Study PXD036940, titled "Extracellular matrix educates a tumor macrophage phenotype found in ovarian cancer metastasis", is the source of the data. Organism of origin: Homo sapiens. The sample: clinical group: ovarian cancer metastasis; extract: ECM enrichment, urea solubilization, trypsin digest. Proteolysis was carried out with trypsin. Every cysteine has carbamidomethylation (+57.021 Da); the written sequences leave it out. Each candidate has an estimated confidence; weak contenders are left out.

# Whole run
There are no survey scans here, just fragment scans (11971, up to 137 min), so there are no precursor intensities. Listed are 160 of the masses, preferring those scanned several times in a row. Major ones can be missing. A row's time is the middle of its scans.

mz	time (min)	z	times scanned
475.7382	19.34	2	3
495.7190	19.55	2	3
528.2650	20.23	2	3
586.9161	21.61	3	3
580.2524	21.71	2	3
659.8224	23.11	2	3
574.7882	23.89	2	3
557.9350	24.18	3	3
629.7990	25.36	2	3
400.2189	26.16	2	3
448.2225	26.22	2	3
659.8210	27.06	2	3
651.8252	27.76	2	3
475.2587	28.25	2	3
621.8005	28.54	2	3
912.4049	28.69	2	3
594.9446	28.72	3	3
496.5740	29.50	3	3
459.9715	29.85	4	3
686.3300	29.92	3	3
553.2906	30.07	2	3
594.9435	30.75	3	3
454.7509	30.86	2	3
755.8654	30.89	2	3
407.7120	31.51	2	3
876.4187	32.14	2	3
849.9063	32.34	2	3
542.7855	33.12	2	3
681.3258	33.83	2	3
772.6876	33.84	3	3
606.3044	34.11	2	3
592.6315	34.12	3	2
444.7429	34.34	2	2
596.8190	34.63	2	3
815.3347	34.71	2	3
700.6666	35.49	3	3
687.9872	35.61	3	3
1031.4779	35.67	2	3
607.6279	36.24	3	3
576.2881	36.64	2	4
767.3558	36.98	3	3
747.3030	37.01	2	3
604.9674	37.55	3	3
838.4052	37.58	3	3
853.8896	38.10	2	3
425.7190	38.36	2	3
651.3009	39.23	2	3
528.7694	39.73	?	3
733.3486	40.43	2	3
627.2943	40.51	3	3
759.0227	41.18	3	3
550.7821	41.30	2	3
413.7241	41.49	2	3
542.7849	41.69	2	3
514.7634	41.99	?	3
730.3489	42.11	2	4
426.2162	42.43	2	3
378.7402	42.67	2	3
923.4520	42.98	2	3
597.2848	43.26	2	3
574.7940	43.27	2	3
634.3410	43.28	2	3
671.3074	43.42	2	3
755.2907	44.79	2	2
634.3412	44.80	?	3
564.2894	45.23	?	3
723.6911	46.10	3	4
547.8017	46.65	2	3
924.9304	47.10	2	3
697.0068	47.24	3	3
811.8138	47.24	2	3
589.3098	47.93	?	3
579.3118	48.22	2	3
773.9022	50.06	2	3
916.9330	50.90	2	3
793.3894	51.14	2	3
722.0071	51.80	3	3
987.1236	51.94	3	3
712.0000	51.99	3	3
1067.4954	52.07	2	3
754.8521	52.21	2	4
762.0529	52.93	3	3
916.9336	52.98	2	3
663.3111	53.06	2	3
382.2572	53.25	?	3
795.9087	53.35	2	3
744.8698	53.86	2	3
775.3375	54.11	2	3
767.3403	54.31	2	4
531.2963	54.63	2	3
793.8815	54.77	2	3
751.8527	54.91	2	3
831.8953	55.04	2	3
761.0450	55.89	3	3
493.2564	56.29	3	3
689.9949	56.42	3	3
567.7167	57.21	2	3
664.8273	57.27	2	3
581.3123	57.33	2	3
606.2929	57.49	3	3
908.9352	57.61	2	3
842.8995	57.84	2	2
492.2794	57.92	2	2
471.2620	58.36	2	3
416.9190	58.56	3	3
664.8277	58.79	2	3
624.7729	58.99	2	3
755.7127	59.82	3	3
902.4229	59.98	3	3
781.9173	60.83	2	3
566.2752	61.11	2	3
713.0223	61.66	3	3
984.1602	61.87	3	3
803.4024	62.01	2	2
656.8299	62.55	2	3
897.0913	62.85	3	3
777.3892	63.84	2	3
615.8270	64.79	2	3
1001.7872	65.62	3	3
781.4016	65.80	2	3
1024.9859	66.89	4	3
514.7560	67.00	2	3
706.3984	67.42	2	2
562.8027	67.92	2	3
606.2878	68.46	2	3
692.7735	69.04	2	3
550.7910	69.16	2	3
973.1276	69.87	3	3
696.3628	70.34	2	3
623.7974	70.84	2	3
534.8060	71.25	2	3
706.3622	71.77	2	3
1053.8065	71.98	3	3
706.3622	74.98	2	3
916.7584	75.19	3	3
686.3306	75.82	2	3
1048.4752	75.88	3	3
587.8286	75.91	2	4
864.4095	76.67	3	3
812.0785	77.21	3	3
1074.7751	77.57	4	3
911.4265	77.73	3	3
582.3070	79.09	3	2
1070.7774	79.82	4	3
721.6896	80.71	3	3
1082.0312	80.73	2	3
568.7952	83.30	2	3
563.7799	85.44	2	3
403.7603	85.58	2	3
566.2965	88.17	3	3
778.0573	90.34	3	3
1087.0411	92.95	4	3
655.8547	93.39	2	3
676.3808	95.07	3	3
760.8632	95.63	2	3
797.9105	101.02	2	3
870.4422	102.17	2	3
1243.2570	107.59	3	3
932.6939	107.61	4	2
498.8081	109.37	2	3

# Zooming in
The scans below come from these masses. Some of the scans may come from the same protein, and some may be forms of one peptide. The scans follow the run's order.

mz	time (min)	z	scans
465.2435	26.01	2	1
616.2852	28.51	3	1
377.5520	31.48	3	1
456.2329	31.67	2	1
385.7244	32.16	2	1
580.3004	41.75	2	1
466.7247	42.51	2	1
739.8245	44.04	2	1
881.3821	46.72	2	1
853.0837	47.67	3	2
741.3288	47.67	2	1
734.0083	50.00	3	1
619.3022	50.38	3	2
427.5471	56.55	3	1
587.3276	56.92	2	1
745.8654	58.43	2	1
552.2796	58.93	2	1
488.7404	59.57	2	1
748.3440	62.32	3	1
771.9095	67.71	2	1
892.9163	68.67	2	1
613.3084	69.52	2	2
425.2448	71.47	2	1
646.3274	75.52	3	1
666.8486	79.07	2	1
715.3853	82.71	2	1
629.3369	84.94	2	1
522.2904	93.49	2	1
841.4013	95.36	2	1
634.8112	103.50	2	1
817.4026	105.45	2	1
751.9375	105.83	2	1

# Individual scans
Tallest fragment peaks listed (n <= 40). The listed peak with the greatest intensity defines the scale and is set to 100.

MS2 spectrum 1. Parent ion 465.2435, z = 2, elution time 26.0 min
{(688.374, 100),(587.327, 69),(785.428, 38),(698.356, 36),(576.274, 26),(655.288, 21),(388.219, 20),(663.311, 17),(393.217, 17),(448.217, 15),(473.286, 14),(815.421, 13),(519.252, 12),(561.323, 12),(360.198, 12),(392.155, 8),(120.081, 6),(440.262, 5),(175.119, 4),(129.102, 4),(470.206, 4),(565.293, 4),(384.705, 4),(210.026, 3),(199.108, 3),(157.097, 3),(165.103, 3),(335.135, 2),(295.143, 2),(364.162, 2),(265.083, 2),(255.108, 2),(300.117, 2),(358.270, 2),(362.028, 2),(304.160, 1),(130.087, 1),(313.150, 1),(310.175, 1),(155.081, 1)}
Top candidate: GSPTNLANR (confidence 99%)
Annotation:
688.374 → y6
587.327 → y5
785.428 → y7
393.217 → y7++
473.286 → y4
360.198 → y3
175.119 → y1
384.705 → y7-NH3++
199.108 → int. PT
295.143 → int. PTN-H2O
313.150 → int. PTN

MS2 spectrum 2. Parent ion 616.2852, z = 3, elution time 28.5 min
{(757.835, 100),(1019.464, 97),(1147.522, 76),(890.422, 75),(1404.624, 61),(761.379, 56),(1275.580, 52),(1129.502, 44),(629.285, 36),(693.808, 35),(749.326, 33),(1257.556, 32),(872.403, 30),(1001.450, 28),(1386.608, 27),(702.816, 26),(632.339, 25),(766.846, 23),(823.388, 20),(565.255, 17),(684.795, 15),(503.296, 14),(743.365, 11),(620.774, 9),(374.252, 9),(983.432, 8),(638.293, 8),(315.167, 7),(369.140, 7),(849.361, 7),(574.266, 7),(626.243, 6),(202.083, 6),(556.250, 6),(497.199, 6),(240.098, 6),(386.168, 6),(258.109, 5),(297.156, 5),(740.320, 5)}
Top candidate: NSLQEQQEEEEEARK (confidence 99%)
Annotation:
757.835 → y12-H2O++
1019.464 → y8
1147.522 → y9
890.422 → y7
1404.624 → y11
761.379 → y6
1275.580 → y10
629.285 → y10-H2O++
693.808 → y11-H2O++
1001.450 → y8-H2O
1386.608 → y11-H2O
702.816 → y11++
632.339 → y5
766.846 → y12++
823.388 → y13++
565.255 → y9-H2O++
503.296 → y4
743.365 → y6-H2O
374.252 → y3
638.293 → y10++
315.167 → b3
574.266 → y9++
202.083 → b2
240.098 → int. QE-H2O
386.168 → int. QEQ
258.109 → int. QE
297.156 → b3-H2O

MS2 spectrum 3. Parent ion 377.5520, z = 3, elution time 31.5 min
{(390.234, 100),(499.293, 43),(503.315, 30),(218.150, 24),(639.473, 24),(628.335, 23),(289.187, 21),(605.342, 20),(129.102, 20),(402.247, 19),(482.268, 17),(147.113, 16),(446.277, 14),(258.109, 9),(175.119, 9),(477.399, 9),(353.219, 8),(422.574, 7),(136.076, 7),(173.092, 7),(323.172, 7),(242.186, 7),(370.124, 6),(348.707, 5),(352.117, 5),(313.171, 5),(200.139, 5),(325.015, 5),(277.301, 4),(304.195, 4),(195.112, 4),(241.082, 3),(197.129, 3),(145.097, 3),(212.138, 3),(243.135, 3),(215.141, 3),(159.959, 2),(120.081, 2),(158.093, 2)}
Top candidate: KIEQELTAAK (confidence 99%)
Annotation:
390.234 → y4
503.315 → y5
218.150 → y2
628.335 → b5
289.187 → y3
129.102 → y1-H2O
147.113 → y1
258.109 → int. EQ
353.219 → b3-H2O
173.092 → int. TA
242.186 → b2
200.139 → y2-H2O
145.097 → y3++
243.135 → int. IE

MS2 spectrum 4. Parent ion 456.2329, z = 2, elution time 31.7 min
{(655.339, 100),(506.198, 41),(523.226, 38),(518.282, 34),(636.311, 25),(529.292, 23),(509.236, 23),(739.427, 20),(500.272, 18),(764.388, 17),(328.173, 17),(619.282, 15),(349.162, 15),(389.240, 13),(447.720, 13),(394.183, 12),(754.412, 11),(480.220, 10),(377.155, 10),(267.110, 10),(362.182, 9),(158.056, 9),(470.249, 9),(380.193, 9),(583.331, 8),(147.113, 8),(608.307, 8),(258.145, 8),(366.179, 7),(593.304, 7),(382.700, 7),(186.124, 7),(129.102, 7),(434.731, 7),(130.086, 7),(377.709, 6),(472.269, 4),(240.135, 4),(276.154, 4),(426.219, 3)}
Top candidate: [+43.0058]-NVHELEK (confidence 90%)
Annotation:
655.339 → y5
506.198 → b4-NH3
523.226 → b4
518.282 → y4
636.311 → b5
509.236 → int. HELE
500.272 → y4-H2O
328.173 → y5++
619.282 → b5-NH3
389.240 → y3
447.720 → parent-NH3++
394.183 → b3
754.412 → y6
377.155 → b3-NH3
267.110 → int. HE
362.182 → int. HEL-H2O
158.056 → b1
380.193 → int. HEL
147.113 → y1
258.145 → y2-H2O
366.179 → int. VHE
129.102 → y1-H2O
130.086 → y1-NH3
377.709 → y6++
276.154 → y2

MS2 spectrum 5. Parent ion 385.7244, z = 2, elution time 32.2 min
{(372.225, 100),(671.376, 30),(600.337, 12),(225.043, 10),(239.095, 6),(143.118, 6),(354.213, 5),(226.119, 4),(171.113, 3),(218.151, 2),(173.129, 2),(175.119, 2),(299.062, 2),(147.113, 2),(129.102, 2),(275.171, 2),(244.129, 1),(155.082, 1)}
Top candidate: VALDPGAK (confidence 99%)
Annotation:
372.225 → y4
671.376 → y7
600.337 → y6
143.118 → a2
354.213 → y4-H2O
226.119 → int. PGA
171.113 → b2
218.151 → y2
147.113 → y1
129.102 → y1-H2O
275.171 → y3
244.129 → y5++
155.082 → int. PG

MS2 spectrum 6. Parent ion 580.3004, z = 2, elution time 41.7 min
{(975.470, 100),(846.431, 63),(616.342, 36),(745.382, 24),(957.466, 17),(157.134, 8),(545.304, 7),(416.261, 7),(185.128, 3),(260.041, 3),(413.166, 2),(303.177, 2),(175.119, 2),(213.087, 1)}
Top candidate: AIETEAELQR (confidence 99%)
Annotation:
975.470 → y8
846.431 → y7
616.342 → y5
745.382 → y6
957.466 → y8-H2O
157.134 → a2
545.304 → y4
416.261 → y3
185.128 → b2
303.177 → y2
175.119 → y1

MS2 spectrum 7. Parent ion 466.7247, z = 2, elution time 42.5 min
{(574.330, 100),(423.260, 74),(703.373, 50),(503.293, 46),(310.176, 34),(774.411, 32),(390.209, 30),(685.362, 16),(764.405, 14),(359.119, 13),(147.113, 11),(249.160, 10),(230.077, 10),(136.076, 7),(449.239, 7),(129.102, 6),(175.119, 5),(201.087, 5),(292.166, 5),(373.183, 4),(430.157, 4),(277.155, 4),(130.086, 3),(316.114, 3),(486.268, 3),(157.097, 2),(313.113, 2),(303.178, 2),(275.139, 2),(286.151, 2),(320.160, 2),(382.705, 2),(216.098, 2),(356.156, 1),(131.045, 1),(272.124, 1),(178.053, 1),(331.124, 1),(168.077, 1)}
Top candidate: [+43.0058]-DAEALSQR (confidence 90%)
Annotation:
574.330 → y5
703.373 → y6
503.293 → y4
774.411 → y7
390.209 → y3
685.362 → y6-H2O
359.119 → b3
230.077 → b2
175.119 → y1
201.087 → int. AE
373.183 → y3-NH3
430.157 → b4
486.268 → y4-NH3
303.178 → y2
286.151 → y2-NH3
216.098 → int. SQ
131.045 → a1
272.124 → int. AEA
331.124 → a3

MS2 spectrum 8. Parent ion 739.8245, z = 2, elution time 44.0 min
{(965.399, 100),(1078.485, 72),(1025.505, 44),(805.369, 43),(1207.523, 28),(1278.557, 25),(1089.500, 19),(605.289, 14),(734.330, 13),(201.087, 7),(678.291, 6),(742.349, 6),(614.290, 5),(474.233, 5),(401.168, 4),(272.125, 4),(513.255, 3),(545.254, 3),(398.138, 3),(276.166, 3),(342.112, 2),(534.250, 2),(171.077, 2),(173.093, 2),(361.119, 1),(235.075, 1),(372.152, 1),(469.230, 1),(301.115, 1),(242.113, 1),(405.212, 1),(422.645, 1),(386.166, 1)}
Top candidate: AEAELCAEAEETR (confidence 99%)
Annotation:
965.399 → y8
1078.485 → y9
805.369 → y7
1207.523 → y10
1278.557 → y11
605.289 → y5
734.330 → y6
201.087 → b2
401.168 → b4
272.125 → b3
276.166 → y2
534.250 → y4
173.093 → a2
361.119 → int. CAE
405.212 → y3

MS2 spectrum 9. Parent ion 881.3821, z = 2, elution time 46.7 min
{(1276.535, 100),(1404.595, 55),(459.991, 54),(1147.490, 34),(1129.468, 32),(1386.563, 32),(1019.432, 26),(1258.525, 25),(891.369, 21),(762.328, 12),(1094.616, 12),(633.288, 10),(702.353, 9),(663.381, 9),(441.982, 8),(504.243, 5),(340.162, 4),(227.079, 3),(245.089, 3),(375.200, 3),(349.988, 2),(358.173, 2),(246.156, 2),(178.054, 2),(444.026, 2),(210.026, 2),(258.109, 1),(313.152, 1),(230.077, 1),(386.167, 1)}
Top candidate: [+43.0058]-NSLQEQQEEEEEAR (confidence 85%)
Annotation:
1276.535 → y10
1404.595 → y11
1147.490 → y9
1129.468 → b9
1019.432 → y8
1258.525 → b10
891.369 → y7
762.328 → y6
633.288 → y5
504.243 → y4
340.162 → b3-H2O
227.079 → b2-H2O
245.089 → b2
375.200 → y3
358.173 → b3
246.156 → y2
258.109 → int. QE
386.167 → int. QEQ

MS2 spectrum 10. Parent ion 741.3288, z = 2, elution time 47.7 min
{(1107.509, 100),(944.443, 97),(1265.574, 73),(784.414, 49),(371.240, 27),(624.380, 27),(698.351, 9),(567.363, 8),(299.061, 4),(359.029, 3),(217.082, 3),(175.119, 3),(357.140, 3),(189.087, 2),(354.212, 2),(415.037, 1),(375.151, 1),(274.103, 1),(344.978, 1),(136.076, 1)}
Top candidate: SEGTYCCGPVPVR (confidence 99%)
Annotation:
1107.509 → y9
944.443 → y8
1265.574 → y11
784.414 → y7
371.240 → y3
624.380 → y6
567.363 → y5
217.082 → b2
175.119 → y1
357.140 → b4-H2O
189.087 → a2
354.212 → y3-NH3
375.151 → b4
274.103 → b3
136.076 → Y immonium

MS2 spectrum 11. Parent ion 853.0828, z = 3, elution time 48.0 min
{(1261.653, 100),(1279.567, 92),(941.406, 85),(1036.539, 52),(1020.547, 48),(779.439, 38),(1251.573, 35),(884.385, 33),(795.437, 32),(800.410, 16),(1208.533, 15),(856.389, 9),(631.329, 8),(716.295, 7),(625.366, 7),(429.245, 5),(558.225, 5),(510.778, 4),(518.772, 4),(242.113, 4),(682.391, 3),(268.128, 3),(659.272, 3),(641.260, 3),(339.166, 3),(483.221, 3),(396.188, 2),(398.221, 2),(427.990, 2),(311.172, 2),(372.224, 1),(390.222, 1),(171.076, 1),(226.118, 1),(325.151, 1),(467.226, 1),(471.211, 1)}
Top candidate: not identified

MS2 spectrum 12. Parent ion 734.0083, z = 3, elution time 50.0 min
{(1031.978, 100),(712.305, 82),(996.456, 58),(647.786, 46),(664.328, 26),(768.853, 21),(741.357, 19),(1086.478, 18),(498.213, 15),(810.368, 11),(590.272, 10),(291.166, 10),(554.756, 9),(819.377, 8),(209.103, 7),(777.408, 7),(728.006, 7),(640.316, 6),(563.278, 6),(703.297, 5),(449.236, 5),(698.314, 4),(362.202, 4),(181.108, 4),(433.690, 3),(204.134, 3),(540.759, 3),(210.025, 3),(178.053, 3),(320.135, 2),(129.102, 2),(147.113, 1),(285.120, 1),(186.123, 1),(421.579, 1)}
Top candidate: HAEQERDELADEITNSASGK (confidence 99%)
Annotation:
1031.978 → y19++
712.305 → b12++
996.456 → y18++
647.786 → b11++
664.328 → y7
768.853 → b13++
498.213 → b8++
810.368 → b14-H2O++
590.272 → b10++
291.166 → y3
554.756 → b9++
819.377 → b14++
209.103 → b2
777.408 → y8
728.006 → parent-H2O+++
563.278 → y6
703.297 → b12-H2O++
449.236 → y5
362.202 → y4
181.108 → a2
433.690 → b7++
204.134 → y2
320.135 → b3-H2O
129.102 → y1-H2O
147.113 → y1
186.123 → y2-H2O

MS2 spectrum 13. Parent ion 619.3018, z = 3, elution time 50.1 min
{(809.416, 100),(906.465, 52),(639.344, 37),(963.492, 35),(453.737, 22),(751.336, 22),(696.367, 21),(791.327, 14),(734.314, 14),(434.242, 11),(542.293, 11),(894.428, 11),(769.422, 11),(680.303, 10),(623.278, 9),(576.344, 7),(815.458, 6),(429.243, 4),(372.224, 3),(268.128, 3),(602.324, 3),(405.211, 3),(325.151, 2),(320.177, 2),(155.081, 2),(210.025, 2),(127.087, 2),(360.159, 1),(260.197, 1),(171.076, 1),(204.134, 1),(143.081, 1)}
Top candidate: VGPPGSNGNP[+15.9949]GPP[+15.9949]GPPGPSGK (confidence 20%); else VGPP[+15.9949]GSNGNPGPP[+15.9949]GPPGPSGK (confidence 15%)
Annotation for the first candidate:
809.416 → y9
906.465 → y10
639.344 → y7
963.492 → y11
453.737 → y10++
696.367 → y8
542.293 → y6
268.128 → int. P[+15.9949]GP
405.211 → y9++
325.151 → int. GPP[+15.9949]G
320.177 → y7++
155.081 → int. GP
127.087 → int. GP-CO
171.076 → int. P[+15.9949]G
204.134 → y2
143.081 → int. P[+15.9949]G-CO

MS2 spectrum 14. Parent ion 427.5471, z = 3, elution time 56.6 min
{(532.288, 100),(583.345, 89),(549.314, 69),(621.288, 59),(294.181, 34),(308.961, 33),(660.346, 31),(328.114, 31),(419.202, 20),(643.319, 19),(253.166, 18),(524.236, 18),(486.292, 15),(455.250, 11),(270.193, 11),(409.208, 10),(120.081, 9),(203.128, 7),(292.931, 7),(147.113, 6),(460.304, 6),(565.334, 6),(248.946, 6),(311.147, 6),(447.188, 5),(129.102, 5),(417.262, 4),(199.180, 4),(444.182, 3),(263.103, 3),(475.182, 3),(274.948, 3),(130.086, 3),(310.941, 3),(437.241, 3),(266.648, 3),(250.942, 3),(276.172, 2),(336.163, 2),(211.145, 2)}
Top candidate: LRFDQPDDFK (confidence 99%)
Annotation:
532.288 → b4
621.288 → y5
294.181 → y2
660.346 → b5
328.114 → int. PDD
419.202 → int. RFD
643.319 → b5-NH3
253.166 → b2-NH3
524.236 → y4
270.193 → b2
409.208 → y3
120.081 → F immonium
147.113 → y1
311.147 → y5++
129.102 → y1-H2O
417.262 → b3
263.103 → int. FD
475.182 → int. PDDF
130.086 → y1-NH3
266.648 → b4++
276.172 → y2-H2O

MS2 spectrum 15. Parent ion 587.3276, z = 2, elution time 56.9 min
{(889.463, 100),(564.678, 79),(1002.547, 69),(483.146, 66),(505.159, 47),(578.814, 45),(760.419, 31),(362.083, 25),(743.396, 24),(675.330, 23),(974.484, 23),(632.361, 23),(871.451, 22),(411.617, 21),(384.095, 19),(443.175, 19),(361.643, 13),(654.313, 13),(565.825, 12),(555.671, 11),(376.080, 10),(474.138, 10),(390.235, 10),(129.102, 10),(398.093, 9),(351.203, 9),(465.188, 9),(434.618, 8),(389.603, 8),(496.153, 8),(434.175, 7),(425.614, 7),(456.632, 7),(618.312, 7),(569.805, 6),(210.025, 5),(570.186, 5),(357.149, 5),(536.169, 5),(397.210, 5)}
Top candidate: K[+43.0058]IEQELTAAK (confidence 45%); else [+43.0058]-KIEQELTAAK (confidence 45%)
Annotation for the first candidate:
889.463 → y8
1002.547 → y9
578.814 → parent-NH3++
760.419 → y7
743.396 → y7-NH3
632.361 → y6
871.451 → y8-H2O
654.313 → b5-NH3
390.235 → y4
129.102 → y1-H2O
397.210 → b3-NH3

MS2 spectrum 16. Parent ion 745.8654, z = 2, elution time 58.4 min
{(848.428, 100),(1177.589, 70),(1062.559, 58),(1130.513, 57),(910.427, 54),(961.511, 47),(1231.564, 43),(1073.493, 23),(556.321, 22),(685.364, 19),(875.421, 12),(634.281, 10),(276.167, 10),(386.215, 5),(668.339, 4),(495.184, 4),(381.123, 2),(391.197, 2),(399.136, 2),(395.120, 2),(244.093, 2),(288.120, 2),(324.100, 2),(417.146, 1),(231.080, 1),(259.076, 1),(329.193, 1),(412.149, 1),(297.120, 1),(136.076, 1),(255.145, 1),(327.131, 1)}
Top candidate: ANQDTIYEGIGGPR (confidence 99%)
Annotation:
848.428 → y8
1177.589 → y11
1062.559 → y10
961.511 → y9
556.321 → y6
685.364 → y7
386.215 → y4
668.339 → y7-NH3
244.093 → int. QD
329.193 → y3
412.149 → b4-NH3
297.120 → b3-NH3
136.076 → Y immonium
255.145 → y2-NH3

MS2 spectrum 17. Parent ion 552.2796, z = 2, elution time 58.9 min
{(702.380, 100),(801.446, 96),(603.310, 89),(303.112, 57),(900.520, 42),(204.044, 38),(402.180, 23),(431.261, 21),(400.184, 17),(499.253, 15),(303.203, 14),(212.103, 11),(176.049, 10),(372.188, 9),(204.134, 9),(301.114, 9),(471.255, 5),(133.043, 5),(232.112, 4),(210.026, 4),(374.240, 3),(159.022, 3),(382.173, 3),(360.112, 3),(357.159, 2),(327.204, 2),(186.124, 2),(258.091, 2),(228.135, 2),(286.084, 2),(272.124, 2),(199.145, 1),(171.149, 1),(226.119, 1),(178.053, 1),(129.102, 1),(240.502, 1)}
Top candidate: [+43.0058]-CVVVGDGAVGK (confidence 90%)
Annotation:
702.380 → y8
801.446 → y9
603.310 → y7
303.112 → b2
900.520 → y10
204.044 → b1
402.180 → b3
431.261 → y5
303.203 → y3
176.049 → a1
204.134 → y2
301.114 → int. GDGA
133.043 → C(cam) immonium
374.240 → y4
186.124 → y2-H2O
228.135 → int. GAV
272.124 → int. VGD
199.145 → int. VV
171.149 → int. VV-CO
129.102 → y1-H2O

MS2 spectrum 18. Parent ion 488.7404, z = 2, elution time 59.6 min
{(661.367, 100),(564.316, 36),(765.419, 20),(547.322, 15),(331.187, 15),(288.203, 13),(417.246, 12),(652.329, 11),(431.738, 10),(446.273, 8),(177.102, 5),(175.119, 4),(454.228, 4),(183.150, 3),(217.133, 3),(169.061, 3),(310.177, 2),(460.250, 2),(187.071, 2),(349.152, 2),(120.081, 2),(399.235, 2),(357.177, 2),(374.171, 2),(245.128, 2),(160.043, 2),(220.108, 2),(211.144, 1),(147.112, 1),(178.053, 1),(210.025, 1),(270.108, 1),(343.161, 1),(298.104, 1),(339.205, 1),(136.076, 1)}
Top candidate: EGEPFELR (confidence 95%)
Annotation:
661.367 → y5
564.316 → y4
331.187 → y5++
288.203 → y2
417.246 → y3
175.119 → y1
217.133 → int. PF-CO
169.061 → b2-H2O
187.071 → b2
120.081 → F immonium
399.235 → y3-H2O
374.171 → int. EPF
245.128 → int. PF
298.104 → b3-H2O

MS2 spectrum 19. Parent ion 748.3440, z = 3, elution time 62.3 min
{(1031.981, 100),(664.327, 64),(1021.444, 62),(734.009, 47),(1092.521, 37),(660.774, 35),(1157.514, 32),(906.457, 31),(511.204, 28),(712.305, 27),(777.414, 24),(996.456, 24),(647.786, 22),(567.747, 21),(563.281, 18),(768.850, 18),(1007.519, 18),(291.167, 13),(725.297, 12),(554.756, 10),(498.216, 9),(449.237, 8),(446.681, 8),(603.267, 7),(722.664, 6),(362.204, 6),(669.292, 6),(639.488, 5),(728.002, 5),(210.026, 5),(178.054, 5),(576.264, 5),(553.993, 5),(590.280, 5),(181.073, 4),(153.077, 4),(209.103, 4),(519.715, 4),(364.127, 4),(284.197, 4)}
Against scan 12, this peptide measures about 43.01 Da heavier. The peaks in common include that scan's y3, y4, y5, y6, y7, y8, y18++ and y19++. Moved by the same mass, divided by the ion's charge: that scan's b8++ to 519.715, b9++ to 576.264, b11++ to 669.292.
Top candidate: [+43.0058]-HAEQERDELADEITNSASGK (confidence 85%)
Annotation:
1031.981 → y19++
664.327 → y7
1092.521 → y11
660.774 → b11-NH3++
906.457 → y9
511.204 → b8-NH3++
777.414 → y8
996.456 → y18++
567.747 → b9-NH3++
563.281 → y6
291.167 → y3
725.297 → b12-NH3++
449.237 → y5
446.681 → b7-NH3++
603.267 → b10-NH3++
362.204 → y4
669.292 → b11++
576.264 → b9++
181.073 → b1
153.077 → a1
519.715 → b8++

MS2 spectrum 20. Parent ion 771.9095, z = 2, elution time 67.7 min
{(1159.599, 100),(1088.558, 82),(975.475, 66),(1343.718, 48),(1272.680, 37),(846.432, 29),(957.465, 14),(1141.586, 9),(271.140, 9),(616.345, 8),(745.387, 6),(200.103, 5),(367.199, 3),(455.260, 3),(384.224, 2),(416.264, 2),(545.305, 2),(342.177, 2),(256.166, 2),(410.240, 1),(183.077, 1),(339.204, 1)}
Compared with scan 6, this peptide measures about 383.22 Da heavier. Shared peaks include that scan's y3, y4, y5, y6, y7 and y8.
Top candidate: AQALAIETEAELQR (confidence 99%)
Annotation:
1159.599 → y10
1088.558 → y9
975.475 → y8
1343.718 → y12
1272.680 → y11
846.432 → y7
957.465 → y8-H2O
1141.586 → y10-H2O
271.140 → b3
616.345 → y5
745.387 → y6
200.103 → b2
367.199 → b4-NH3
455.260 → b5
384.224 → b4
416.264 → y3
545.305 → y4
256.166 → int. ALA
183.077 → b2-NH3

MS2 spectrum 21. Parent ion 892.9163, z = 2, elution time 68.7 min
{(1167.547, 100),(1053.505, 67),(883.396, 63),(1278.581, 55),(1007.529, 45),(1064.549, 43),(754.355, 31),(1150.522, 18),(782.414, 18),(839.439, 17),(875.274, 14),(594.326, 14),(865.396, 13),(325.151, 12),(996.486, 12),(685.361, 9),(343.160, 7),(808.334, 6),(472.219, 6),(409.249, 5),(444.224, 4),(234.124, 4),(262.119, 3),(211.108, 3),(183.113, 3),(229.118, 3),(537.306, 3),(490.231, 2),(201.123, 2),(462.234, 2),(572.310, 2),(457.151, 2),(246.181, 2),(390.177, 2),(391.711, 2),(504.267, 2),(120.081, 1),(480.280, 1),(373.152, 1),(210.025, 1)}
Top candidate: EVNFQNGIECGGAYVK (confidence 99%)
Annotation:
1167.547 → y11
1053.505 → y10
883.396 → y8
1278.581 → y12-NH3
754.355 → y7
1150.522 → y11-NH3
594.326 → y6
865.396 → y8-H2O
325.151 → b3-H2O
996.486 → y9
343.160 → b3
472.219 → b4-H2O
409.249 → y3
234.124 → int. NF-CO
262.119 → int. NF
211.108 → b2-H2O
229.118 → b2
537.306 → y5
490.231 → b4
201.123 → a2
462.234 → a4
246.181 → y2
390.177 → int. NFQ
120.081 → F immonium
480.280 → y4

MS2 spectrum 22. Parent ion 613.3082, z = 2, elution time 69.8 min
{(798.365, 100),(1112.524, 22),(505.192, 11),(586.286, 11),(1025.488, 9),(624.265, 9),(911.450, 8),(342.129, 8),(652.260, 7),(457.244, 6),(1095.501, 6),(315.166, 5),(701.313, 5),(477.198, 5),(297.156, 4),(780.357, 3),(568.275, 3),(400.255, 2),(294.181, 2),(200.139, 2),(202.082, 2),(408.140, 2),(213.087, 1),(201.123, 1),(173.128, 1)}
Top candidate: ISNIPDEYFK (confidence 99%)
Annotation:
798.365 → y6
1112.524 → y9
505.192 → int. PDEY
586.286 → y4
1025.488 → y8
911.450 → y7
342.129 → int. PDE
652.260 → int. PDEYF
457.244 → y3
1095.501 → y9-NH3
315.166 → b3
701.313 → y5
297.156 → b3-H2O
780.357 → y6-H2O
568.275 → y4-H2O
294.181 → y2
202.082 → int. SN
408.140 → int. DEY
213.087 → int. PD
201.123 → b2
173.128 → a2

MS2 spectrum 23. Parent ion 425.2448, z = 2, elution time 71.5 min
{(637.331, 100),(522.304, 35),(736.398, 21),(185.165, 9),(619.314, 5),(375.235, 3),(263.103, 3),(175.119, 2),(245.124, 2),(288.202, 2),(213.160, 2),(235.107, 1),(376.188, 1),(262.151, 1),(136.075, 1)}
Top candidate: LVDFLSR (confidence 99%)
Annotation:
637.331 → y5
522.304 → y4
736.398 → y6
185.165 → a2
619.314 → y5-H2O
375.235 → y3
263.103 → int. DF
175.119 → y1
245.124 → y2-NH3
213.160 → b2
235.107 → int. DF-CO
376.188 → int. DFL
262.151 → y2

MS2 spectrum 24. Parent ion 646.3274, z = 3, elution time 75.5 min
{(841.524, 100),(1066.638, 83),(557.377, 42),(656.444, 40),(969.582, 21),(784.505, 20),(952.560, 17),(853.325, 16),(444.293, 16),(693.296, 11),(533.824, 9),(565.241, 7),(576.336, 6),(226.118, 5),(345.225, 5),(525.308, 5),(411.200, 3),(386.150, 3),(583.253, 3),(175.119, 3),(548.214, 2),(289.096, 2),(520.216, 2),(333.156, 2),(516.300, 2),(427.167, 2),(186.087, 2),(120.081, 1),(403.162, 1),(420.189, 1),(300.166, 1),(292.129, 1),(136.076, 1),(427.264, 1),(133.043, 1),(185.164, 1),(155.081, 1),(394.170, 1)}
Top candidate: QGFSYQCPQGQVIVAVR (confidence 99%)
Annotation:
841.524 → y8
1066.638 → y10
557.377 → y5
656.444 → y6
969.582 → y9
784.505 → y7
952.560 → y9-NH3
853.325 → b7-H2O
444.293 → y4
693.296 → b6-H2O
533.824 → y10++
565.241 → b5-H2O
226.118 → int. PQ
345.225 → y3
525.308 → y10-NH3++
411.200 → int. PQGQ
386.150 → int. QCP
583.253 → b5
175.119 → y1
289.096 → int. QC
333.156 → b3
186.087 → b2
120.081 → F immonium
403.162 → b4-NH3
420.189 → b4
292.129 → int. YQ
136.076 → Y immonium
427.264 → y4-NH3
133.043 → C(cam) immonium

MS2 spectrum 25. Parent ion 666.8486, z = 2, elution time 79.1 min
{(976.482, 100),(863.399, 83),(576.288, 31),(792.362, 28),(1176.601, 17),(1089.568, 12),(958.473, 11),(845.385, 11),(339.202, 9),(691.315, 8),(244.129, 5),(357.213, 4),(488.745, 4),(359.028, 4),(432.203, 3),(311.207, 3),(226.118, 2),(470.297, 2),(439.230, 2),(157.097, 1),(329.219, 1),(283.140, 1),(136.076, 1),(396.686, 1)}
Top candidate: [+43.0058]-LSIIATDHTYR (confidence 85%)
Annotation:
976.482 → y8
863.399 → y7
576.288 → y4
792.362 → y6
1176.601 → y10
1089.568 → y9
958.473 → y8-H2O
845.385 → y7-H2O
339.202 → b3-H2O
691.315 → y5
244.129 → b2
357.213 → b3
488.745 → y8++
432.203 → y7++
226.118 → b2-H2O
470.297 → b4
439.230 → y3
157.097 → b1
329.219 → a3
136.076 → Y immonium
396.686 → y6++

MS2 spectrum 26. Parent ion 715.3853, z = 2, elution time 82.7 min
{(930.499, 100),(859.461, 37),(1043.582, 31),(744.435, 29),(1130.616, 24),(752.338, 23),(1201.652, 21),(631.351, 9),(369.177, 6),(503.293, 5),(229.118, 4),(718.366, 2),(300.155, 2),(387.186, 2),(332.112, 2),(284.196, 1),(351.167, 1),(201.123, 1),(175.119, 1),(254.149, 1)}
Top candidate: LN[+0.9840]ASIADLQSQLR (confidence 95%)
Annotation:
930.499 → y8
859.461 → y7
1043.582 → y9
744.435 → y6
1130.616 → y10
1201.652 → y11
631.351 → y5
369.177 → b4-H2O
503.293 → y4
229.118 → b2
300.155 → b3
387.186 → b4
201.123 → a2
175.119 → y1

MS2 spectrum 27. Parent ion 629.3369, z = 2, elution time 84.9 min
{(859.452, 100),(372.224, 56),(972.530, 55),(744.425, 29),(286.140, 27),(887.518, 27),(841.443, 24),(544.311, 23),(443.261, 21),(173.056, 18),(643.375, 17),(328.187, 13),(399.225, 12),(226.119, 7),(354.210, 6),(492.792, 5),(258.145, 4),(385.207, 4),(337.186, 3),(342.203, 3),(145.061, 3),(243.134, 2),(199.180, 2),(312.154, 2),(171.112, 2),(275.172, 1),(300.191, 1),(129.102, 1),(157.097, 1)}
Top candidate: [+43.0058]-ELLDTVTAPQK (confidence 90%)
Annotation:
859.452 → y8
372.224 → y3
972.530 → y9
744.425 → y7
286.140 → b2
841.443 → y8-H2O
544.311 → y5
443.261 → y4
173.056 → b1
643.375 → y6
399.225 → b3
226.119 → int. PQ
258.145 → a2
342.203 → int. LLD
145.061 → a1
275.172 → y2
129.102 → y1-H2O

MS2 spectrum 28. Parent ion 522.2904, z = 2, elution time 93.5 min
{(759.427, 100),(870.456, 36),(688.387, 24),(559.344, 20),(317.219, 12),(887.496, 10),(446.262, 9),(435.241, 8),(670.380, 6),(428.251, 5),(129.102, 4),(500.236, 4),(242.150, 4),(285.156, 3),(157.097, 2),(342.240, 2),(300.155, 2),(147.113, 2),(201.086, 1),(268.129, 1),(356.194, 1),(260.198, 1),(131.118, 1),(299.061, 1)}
Top candidate: [+43.0058]-LQAEIEGLK (confidence 90%)
Annotation:
759.427 → y7
870.456 → y8-NH3
688.387 → y6
559.344 → y5
317.219 → y3
446.262 → y4
435.241 → y8-H2O++
670.380 → y6-H2O
428.251 → y4-H2O
129.102 → a1
285.156 → b2
157.097 → b1
300.155 → int. IEG
147.113 → y1
201.086 → int. AE
268.129 → b2-NH3
356.194 → b3
260.198 → y2

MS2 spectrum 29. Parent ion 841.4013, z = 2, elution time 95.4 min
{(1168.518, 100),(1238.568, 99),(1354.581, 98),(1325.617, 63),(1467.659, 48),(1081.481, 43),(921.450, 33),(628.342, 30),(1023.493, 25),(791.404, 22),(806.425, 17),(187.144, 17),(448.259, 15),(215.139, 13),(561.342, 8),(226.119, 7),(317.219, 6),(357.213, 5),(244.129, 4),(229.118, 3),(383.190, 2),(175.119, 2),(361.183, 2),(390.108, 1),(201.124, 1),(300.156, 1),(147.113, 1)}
Top candidate: TLLN[+0.9840]ASCDNMLMGIK (confidence 90%)
Annotation:
1168.518 → y10
1354.581 → y12
1467.659 → y13
1081.481 → y9
921.450 → y8
806.425 → y7
187.144 → a2
448.259 → y4
215.139 → b2
561.342 → y5
317.219 → y3
229.118 → int. LN[+0.9840]
390.108 → int. CDN
201.124 → int. LN[+0.9840]-CO
300.156 → int. LN[+0.9840]A
147.113 → y1

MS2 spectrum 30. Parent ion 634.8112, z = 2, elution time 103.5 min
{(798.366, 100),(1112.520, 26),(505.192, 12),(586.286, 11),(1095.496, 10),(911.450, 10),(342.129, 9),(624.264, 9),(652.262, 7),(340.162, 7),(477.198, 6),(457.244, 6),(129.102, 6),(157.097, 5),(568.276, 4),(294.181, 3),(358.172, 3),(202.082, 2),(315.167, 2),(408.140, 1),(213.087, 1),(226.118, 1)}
Relative to scan 22, this peptide measures about 43.01 Da heavier. The peaks in common include that scan's y2, y3, y4, y6, y7 and y9. Moved by the same mass: scan 22's b3 to 358.172.
Top candidate: [+43.0058]-ISNIPDEYFK (confidence 90%)
Annotation:
798.366 → y6
1112.520 → y9
505.192 → int. PDEY
586.286 → y4
1095.496 → y9-NH3
911.450 → y7
342.129 → int. PDE
652.262 → int. PDEYF
340.162 → b3-H2O
457.244 → y3
129.102 → a1
157.097 → b1
568.276 → y4-H2O
294.181 → y2
358.172 → b3
202.082 → int. SN
315.167 → int. SNI
408.140 → int. DEY
213.087 → int. PD
226.118 → b2-H2O

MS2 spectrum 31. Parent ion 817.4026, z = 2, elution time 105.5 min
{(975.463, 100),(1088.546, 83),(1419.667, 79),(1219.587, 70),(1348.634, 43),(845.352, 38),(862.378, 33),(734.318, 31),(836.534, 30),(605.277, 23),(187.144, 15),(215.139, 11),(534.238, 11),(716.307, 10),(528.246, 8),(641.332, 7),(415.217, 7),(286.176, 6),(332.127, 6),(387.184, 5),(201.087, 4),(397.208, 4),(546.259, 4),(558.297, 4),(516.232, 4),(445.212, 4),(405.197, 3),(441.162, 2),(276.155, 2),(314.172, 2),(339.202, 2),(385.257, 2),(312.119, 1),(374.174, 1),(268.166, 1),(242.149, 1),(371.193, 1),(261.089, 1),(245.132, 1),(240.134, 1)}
Top candidate: TLAEMLLQEAEEEK (confidence 99%)
Annotation:
975.463 → y8
1088.546 → y9
1419.667 → y12
1219.587 → y10
1348.634 → y11
845.352 → y7-NH3
862.378 → y7
734.318 → y6
605.277 → y5
187.144 → a2
215.139 → b2
534.238 → y4
716.307 → y6-H2O
528.246 → b5-H2O
641.332 → b6-H2O
415.217 → b4
286.176 → b3
332.127 → int. AEM
387.184 → y3-H2O
201.087 → int. AE
397.208 → b4-H2O
546.259 → b5
516.232 → y4-H2O
445.212 → int. LAEM
405.197 → y3
276.155 → y2
314.172 → int. LAE
374.174 → int. EML
268.166 → b3-H2O
242.149 → int. LQ
371.193 → int. LQE
261.089 → int. EM
245.132 → int. ML

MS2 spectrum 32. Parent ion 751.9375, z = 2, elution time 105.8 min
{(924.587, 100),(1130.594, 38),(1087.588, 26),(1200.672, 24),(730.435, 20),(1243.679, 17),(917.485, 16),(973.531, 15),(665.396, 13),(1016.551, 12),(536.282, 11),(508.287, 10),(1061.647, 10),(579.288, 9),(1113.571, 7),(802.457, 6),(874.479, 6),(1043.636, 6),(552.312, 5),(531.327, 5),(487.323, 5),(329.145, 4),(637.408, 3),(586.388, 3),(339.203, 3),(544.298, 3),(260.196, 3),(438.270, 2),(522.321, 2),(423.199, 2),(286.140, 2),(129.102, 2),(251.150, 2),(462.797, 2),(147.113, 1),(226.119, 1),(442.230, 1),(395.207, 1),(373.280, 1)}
Top candidate: [+43.0058]-IGDLHPQIVNLLK (confidence 85%)
Annotation:
924.587 → y8
1130.594 → b10
1243.679 → b11
917.485 → b8
665.396 → int. PQIVNL
1016.551 → b9
1061.647 → y9
579.288 → b5
1113.571 → b10-NH3
552.312 → int. PQIVN
531.327 → y9++
487.323 → y4
329.145 → b3
586.388 → y5
339.203 → int. PQI
260.196 → y2
438.270 → int. PQIV
423.199 → int. GDLH
286.140 → int. GDL
129.102 → a1
251.150 → int. LH
462.797 → y8++
147.113 → y1
226.119 → int. PQ
442.230 → b4
373.280 → y3

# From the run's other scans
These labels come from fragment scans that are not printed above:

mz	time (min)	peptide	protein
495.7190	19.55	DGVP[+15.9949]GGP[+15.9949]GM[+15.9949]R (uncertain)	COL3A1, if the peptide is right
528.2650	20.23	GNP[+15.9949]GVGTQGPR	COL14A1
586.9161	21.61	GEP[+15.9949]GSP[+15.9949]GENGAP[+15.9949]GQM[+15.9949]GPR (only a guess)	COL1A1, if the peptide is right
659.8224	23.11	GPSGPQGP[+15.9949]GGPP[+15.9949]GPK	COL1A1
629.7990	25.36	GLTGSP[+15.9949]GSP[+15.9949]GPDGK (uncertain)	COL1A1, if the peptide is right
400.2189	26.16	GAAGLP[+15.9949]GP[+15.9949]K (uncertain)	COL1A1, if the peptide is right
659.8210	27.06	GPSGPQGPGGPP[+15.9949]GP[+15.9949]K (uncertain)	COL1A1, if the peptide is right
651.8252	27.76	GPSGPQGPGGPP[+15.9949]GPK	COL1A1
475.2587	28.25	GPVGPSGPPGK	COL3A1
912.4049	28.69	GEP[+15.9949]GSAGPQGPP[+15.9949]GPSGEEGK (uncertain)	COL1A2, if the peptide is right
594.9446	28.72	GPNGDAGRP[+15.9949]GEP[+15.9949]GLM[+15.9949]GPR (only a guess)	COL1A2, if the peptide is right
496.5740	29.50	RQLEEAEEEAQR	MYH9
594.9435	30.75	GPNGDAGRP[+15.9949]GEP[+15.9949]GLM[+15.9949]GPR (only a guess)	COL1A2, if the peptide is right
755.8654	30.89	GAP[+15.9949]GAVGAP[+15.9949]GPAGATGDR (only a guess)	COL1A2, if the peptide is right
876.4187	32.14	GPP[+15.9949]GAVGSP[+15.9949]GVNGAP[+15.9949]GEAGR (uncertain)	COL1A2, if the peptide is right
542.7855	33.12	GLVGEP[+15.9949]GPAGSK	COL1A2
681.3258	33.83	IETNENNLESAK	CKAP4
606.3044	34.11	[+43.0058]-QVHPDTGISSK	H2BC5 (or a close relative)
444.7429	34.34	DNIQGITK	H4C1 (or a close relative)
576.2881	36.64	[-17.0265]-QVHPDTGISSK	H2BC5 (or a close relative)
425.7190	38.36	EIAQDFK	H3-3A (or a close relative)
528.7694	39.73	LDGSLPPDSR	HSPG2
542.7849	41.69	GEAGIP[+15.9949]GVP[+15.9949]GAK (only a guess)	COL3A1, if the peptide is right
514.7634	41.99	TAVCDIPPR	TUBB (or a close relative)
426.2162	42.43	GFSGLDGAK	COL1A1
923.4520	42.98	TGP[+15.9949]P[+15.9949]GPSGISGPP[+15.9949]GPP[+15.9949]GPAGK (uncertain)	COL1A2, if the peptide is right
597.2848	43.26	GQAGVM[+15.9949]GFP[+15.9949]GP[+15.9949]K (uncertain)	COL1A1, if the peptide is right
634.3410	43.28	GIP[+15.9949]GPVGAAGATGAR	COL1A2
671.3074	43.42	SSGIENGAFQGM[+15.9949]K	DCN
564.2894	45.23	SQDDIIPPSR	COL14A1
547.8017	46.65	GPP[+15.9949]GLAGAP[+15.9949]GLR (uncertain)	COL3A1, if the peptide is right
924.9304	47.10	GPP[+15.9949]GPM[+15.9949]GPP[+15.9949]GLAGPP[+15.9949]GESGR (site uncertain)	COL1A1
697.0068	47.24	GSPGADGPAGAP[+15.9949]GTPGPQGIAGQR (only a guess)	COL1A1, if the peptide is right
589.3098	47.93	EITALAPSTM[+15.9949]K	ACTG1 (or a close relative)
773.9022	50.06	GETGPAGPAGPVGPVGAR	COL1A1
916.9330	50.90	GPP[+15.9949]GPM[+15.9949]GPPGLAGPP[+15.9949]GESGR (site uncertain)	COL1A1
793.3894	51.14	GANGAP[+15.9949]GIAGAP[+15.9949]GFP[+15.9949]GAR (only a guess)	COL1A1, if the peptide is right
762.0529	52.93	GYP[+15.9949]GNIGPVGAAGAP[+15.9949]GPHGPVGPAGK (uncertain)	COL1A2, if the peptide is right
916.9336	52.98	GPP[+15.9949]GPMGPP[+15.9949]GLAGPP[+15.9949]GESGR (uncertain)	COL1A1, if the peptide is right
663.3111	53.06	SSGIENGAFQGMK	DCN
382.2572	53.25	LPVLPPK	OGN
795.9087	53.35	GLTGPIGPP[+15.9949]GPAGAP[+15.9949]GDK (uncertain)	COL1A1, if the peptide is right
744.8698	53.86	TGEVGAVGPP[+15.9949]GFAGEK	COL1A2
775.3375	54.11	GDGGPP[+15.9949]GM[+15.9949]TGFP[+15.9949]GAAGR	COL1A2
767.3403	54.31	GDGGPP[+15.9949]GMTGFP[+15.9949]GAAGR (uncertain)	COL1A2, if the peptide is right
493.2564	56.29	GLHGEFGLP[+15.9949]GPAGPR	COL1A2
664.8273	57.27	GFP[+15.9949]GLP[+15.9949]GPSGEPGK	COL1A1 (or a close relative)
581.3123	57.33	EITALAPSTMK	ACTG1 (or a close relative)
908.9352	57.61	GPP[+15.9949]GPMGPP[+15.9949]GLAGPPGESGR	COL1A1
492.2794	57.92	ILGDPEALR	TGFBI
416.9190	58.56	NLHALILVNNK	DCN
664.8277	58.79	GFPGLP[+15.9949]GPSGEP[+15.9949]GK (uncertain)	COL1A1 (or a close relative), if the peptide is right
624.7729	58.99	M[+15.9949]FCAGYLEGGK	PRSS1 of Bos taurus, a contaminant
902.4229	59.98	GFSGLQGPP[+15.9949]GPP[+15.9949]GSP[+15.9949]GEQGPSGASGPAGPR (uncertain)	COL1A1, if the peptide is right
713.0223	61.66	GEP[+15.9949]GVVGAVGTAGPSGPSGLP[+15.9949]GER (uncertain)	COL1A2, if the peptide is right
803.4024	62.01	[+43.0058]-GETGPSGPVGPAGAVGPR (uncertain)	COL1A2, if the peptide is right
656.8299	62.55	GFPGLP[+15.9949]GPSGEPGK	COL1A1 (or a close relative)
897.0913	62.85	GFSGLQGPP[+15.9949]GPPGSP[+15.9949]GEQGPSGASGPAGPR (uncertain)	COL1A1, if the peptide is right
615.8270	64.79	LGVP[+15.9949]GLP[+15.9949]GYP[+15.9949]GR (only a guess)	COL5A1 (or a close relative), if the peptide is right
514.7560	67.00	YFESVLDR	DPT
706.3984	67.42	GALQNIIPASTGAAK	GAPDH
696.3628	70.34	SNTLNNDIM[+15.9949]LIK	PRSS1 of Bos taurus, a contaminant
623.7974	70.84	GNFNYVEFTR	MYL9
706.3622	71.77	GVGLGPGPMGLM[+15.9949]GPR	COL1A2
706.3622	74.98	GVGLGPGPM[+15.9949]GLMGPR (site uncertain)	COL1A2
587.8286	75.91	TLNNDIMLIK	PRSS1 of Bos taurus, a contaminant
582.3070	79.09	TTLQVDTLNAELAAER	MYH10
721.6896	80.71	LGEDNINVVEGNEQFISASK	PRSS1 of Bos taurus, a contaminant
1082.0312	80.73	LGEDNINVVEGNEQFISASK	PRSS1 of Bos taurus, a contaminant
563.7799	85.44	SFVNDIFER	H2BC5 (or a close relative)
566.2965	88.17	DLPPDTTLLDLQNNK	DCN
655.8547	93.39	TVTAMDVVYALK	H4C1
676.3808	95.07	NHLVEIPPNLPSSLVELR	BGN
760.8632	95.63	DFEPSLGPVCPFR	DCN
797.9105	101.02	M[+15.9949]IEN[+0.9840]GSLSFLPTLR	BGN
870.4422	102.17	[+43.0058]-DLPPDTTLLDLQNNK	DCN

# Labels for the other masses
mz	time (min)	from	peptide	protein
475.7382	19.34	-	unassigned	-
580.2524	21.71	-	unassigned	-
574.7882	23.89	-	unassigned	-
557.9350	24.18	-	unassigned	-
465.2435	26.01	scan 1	GSPTNLANR	HSPG2
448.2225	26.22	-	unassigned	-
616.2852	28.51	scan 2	NSLQEQQEEEEEARK	MYH10
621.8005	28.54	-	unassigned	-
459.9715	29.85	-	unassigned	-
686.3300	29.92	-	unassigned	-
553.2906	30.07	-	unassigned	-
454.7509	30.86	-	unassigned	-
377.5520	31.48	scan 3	KIEQELTAAK	CHMP4B
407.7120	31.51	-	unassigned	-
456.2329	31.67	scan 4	[+43.0058]-NVHELEK	MYH11 (or a close relative)
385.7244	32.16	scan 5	VALDPGAK	RPN1
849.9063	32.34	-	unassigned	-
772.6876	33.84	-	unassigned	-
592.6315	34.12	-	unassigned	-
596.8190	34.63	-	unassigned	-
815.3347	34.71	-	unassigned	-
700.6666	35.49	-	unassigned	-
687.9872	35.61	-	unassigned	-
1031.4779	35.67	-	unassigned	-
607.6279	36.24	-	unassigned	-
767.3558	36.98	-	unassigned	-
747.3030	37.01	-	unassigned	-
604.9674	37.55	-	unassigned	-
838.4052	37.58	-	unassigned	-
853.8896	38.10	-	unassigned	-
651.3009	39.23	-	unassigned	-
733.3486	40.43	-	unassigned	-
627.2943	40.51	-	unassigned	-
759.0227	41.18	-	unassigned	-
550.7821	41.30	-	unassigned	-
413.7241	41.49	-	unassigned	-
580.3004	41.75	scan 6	AIETEAELQR	MVP
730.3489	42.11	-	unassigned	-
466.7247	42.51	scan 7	[+43.0058]-DAEALSQR	MYH10
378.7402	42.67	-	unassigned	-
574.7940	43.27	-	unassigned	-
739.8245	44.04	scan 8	AEAELCAEAEETR	MYH14
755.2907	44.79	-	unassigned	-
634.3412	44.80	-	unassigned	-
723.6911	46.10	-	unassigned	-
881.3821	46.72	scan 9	[+43.0058]-NSLQEQQEEEEEAR	MYH10
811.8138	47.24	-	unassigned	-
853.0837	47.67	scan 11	unassigned	-
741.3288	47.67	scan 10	SEGTYCCGPVPVR	TGM2
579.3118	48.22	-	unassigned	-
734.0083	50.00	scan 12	HAEQERDELADEITNSASGK	MYH10
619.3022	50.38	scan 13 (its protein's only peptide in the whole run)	VGPPGSNGNP[+15.9949]GPP[+15.9949]GPPGPSGK (only a guess)	COL2A1, if the peptide is right (rests on one peptide)
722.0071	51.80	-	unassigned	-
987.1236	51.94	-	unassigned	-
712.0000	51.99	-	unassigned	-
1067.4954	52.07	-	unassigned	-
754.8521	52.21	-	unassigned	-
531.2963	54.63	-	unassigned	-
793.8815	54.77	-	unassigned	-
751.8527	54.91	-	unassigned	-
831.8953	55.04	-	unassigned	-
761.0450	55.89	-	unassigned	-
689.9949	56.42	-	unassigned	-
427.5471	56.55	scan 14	LRFDQPDDFK	HSPG2
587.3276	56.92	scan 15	K[+43.0058]IEQELTAAK (site uncertain)	CHMP4B
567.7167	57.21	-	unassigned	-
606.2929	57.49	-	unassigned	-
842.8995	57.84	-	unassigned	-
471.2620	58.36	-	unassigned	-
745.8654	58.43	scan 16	ANQDTIYEGIGGPR	COL5A1
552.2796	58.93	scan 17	[+43.0058]-CVVVGDGAVGK	CDC42 (or a close relative)
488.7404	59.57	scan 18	EGEPFELR	PTGFRN
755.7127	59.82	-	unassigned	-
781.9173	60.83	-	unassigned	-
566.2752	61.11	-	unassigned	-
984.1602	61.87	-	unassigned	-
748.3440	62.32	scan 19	[+43.0058]-HAEQERDELADEITNSASGK	MYH10
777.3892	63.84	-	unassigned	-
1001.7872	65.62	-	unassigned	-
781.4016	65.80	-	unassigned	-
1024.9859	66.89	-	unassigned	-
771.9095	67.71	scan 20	AQALAIETEAELQR	MVP
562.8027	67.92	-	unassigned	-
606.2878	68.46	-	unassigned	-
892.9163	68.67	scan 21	EVNFQNGIECGGAYVK	CANX
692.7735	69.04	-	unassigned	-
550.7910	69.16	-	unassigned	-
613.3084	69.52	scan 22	ISNIPDEYFK	LUM
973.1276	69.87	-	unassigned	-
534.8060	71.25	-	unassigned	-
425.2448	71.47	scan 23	LVDFLSR	COL6A3
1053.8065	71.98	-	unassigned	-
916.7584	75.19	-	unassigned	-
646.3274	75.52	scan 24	QGFSYQCPQGQVIVAVR	DPT
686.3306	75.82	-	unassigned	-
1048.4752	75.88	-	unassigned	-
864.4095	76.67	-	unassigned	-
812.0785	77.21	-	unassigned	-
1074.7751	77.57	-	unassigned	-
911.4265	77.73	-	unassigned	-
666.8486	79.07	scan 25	[+43.0058]-LSIIATDHTYR	COL6A1
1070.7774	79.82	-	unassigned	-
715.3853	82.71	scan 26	LN[+0.9840]ASIADLQSQLR	LAMA5
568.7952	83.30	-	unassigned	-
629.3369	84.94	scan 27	[+43.0058]-ELLDTVTAPQK	SERPINF1
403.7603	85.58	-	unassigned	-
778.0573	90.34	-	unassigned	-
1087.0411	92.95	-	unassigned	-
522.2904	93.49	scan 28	[+43.0058]-LQAEIEGLK	KRT8 (or a close relative)
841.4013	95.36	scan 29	TLLN[+0.9840]ASCDNMLMGIK	OLFML1
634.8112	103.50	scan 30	[+43.0058]-ISNIPDEYFK	LUM
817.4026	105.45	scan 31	TLAEMLLQEAEEEK	OLFML1
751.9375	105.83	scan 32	[+43.0058]-IGDLHPQIVNLLK	COL6A3
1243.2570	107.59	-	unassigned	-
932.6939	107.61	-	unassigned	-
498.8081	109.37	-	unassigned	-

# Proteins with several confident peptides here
- Scans 1 and 14: 2 peptides of Basement membrane-specific heparan sulfate proteoglycan core protein (HSPG2, P98160). These scans cover residues 542-551 and 3711-3719 of its 4391 residues.
- Scans 2, 7, 9, 12 and 19: 4 peptides of Myosin-10 (MYH10, P35580). These scans cover residues 1346-1360, 1400-1407 and 1705-1724 of its 1976 residues.
- Scans 6 and 20: 2 peptides of Major vault protein (MVP, Q14764). These scans cover residues 748-761 of its 893 residues.
- Scans 23 and 32: 2 peptides of Collagen alpha-3(VI) chain (COL6A3, P12111). These scans cover residues 1002-1014 and 2698-2704 of its 3177 residues.
- Scans 29 and 31: 2 peptides of Olfactomedin-like protein 1 (OLFML1, Q6UWY5). These scans cover residues 118-131 and 135-149 of its 402 residues.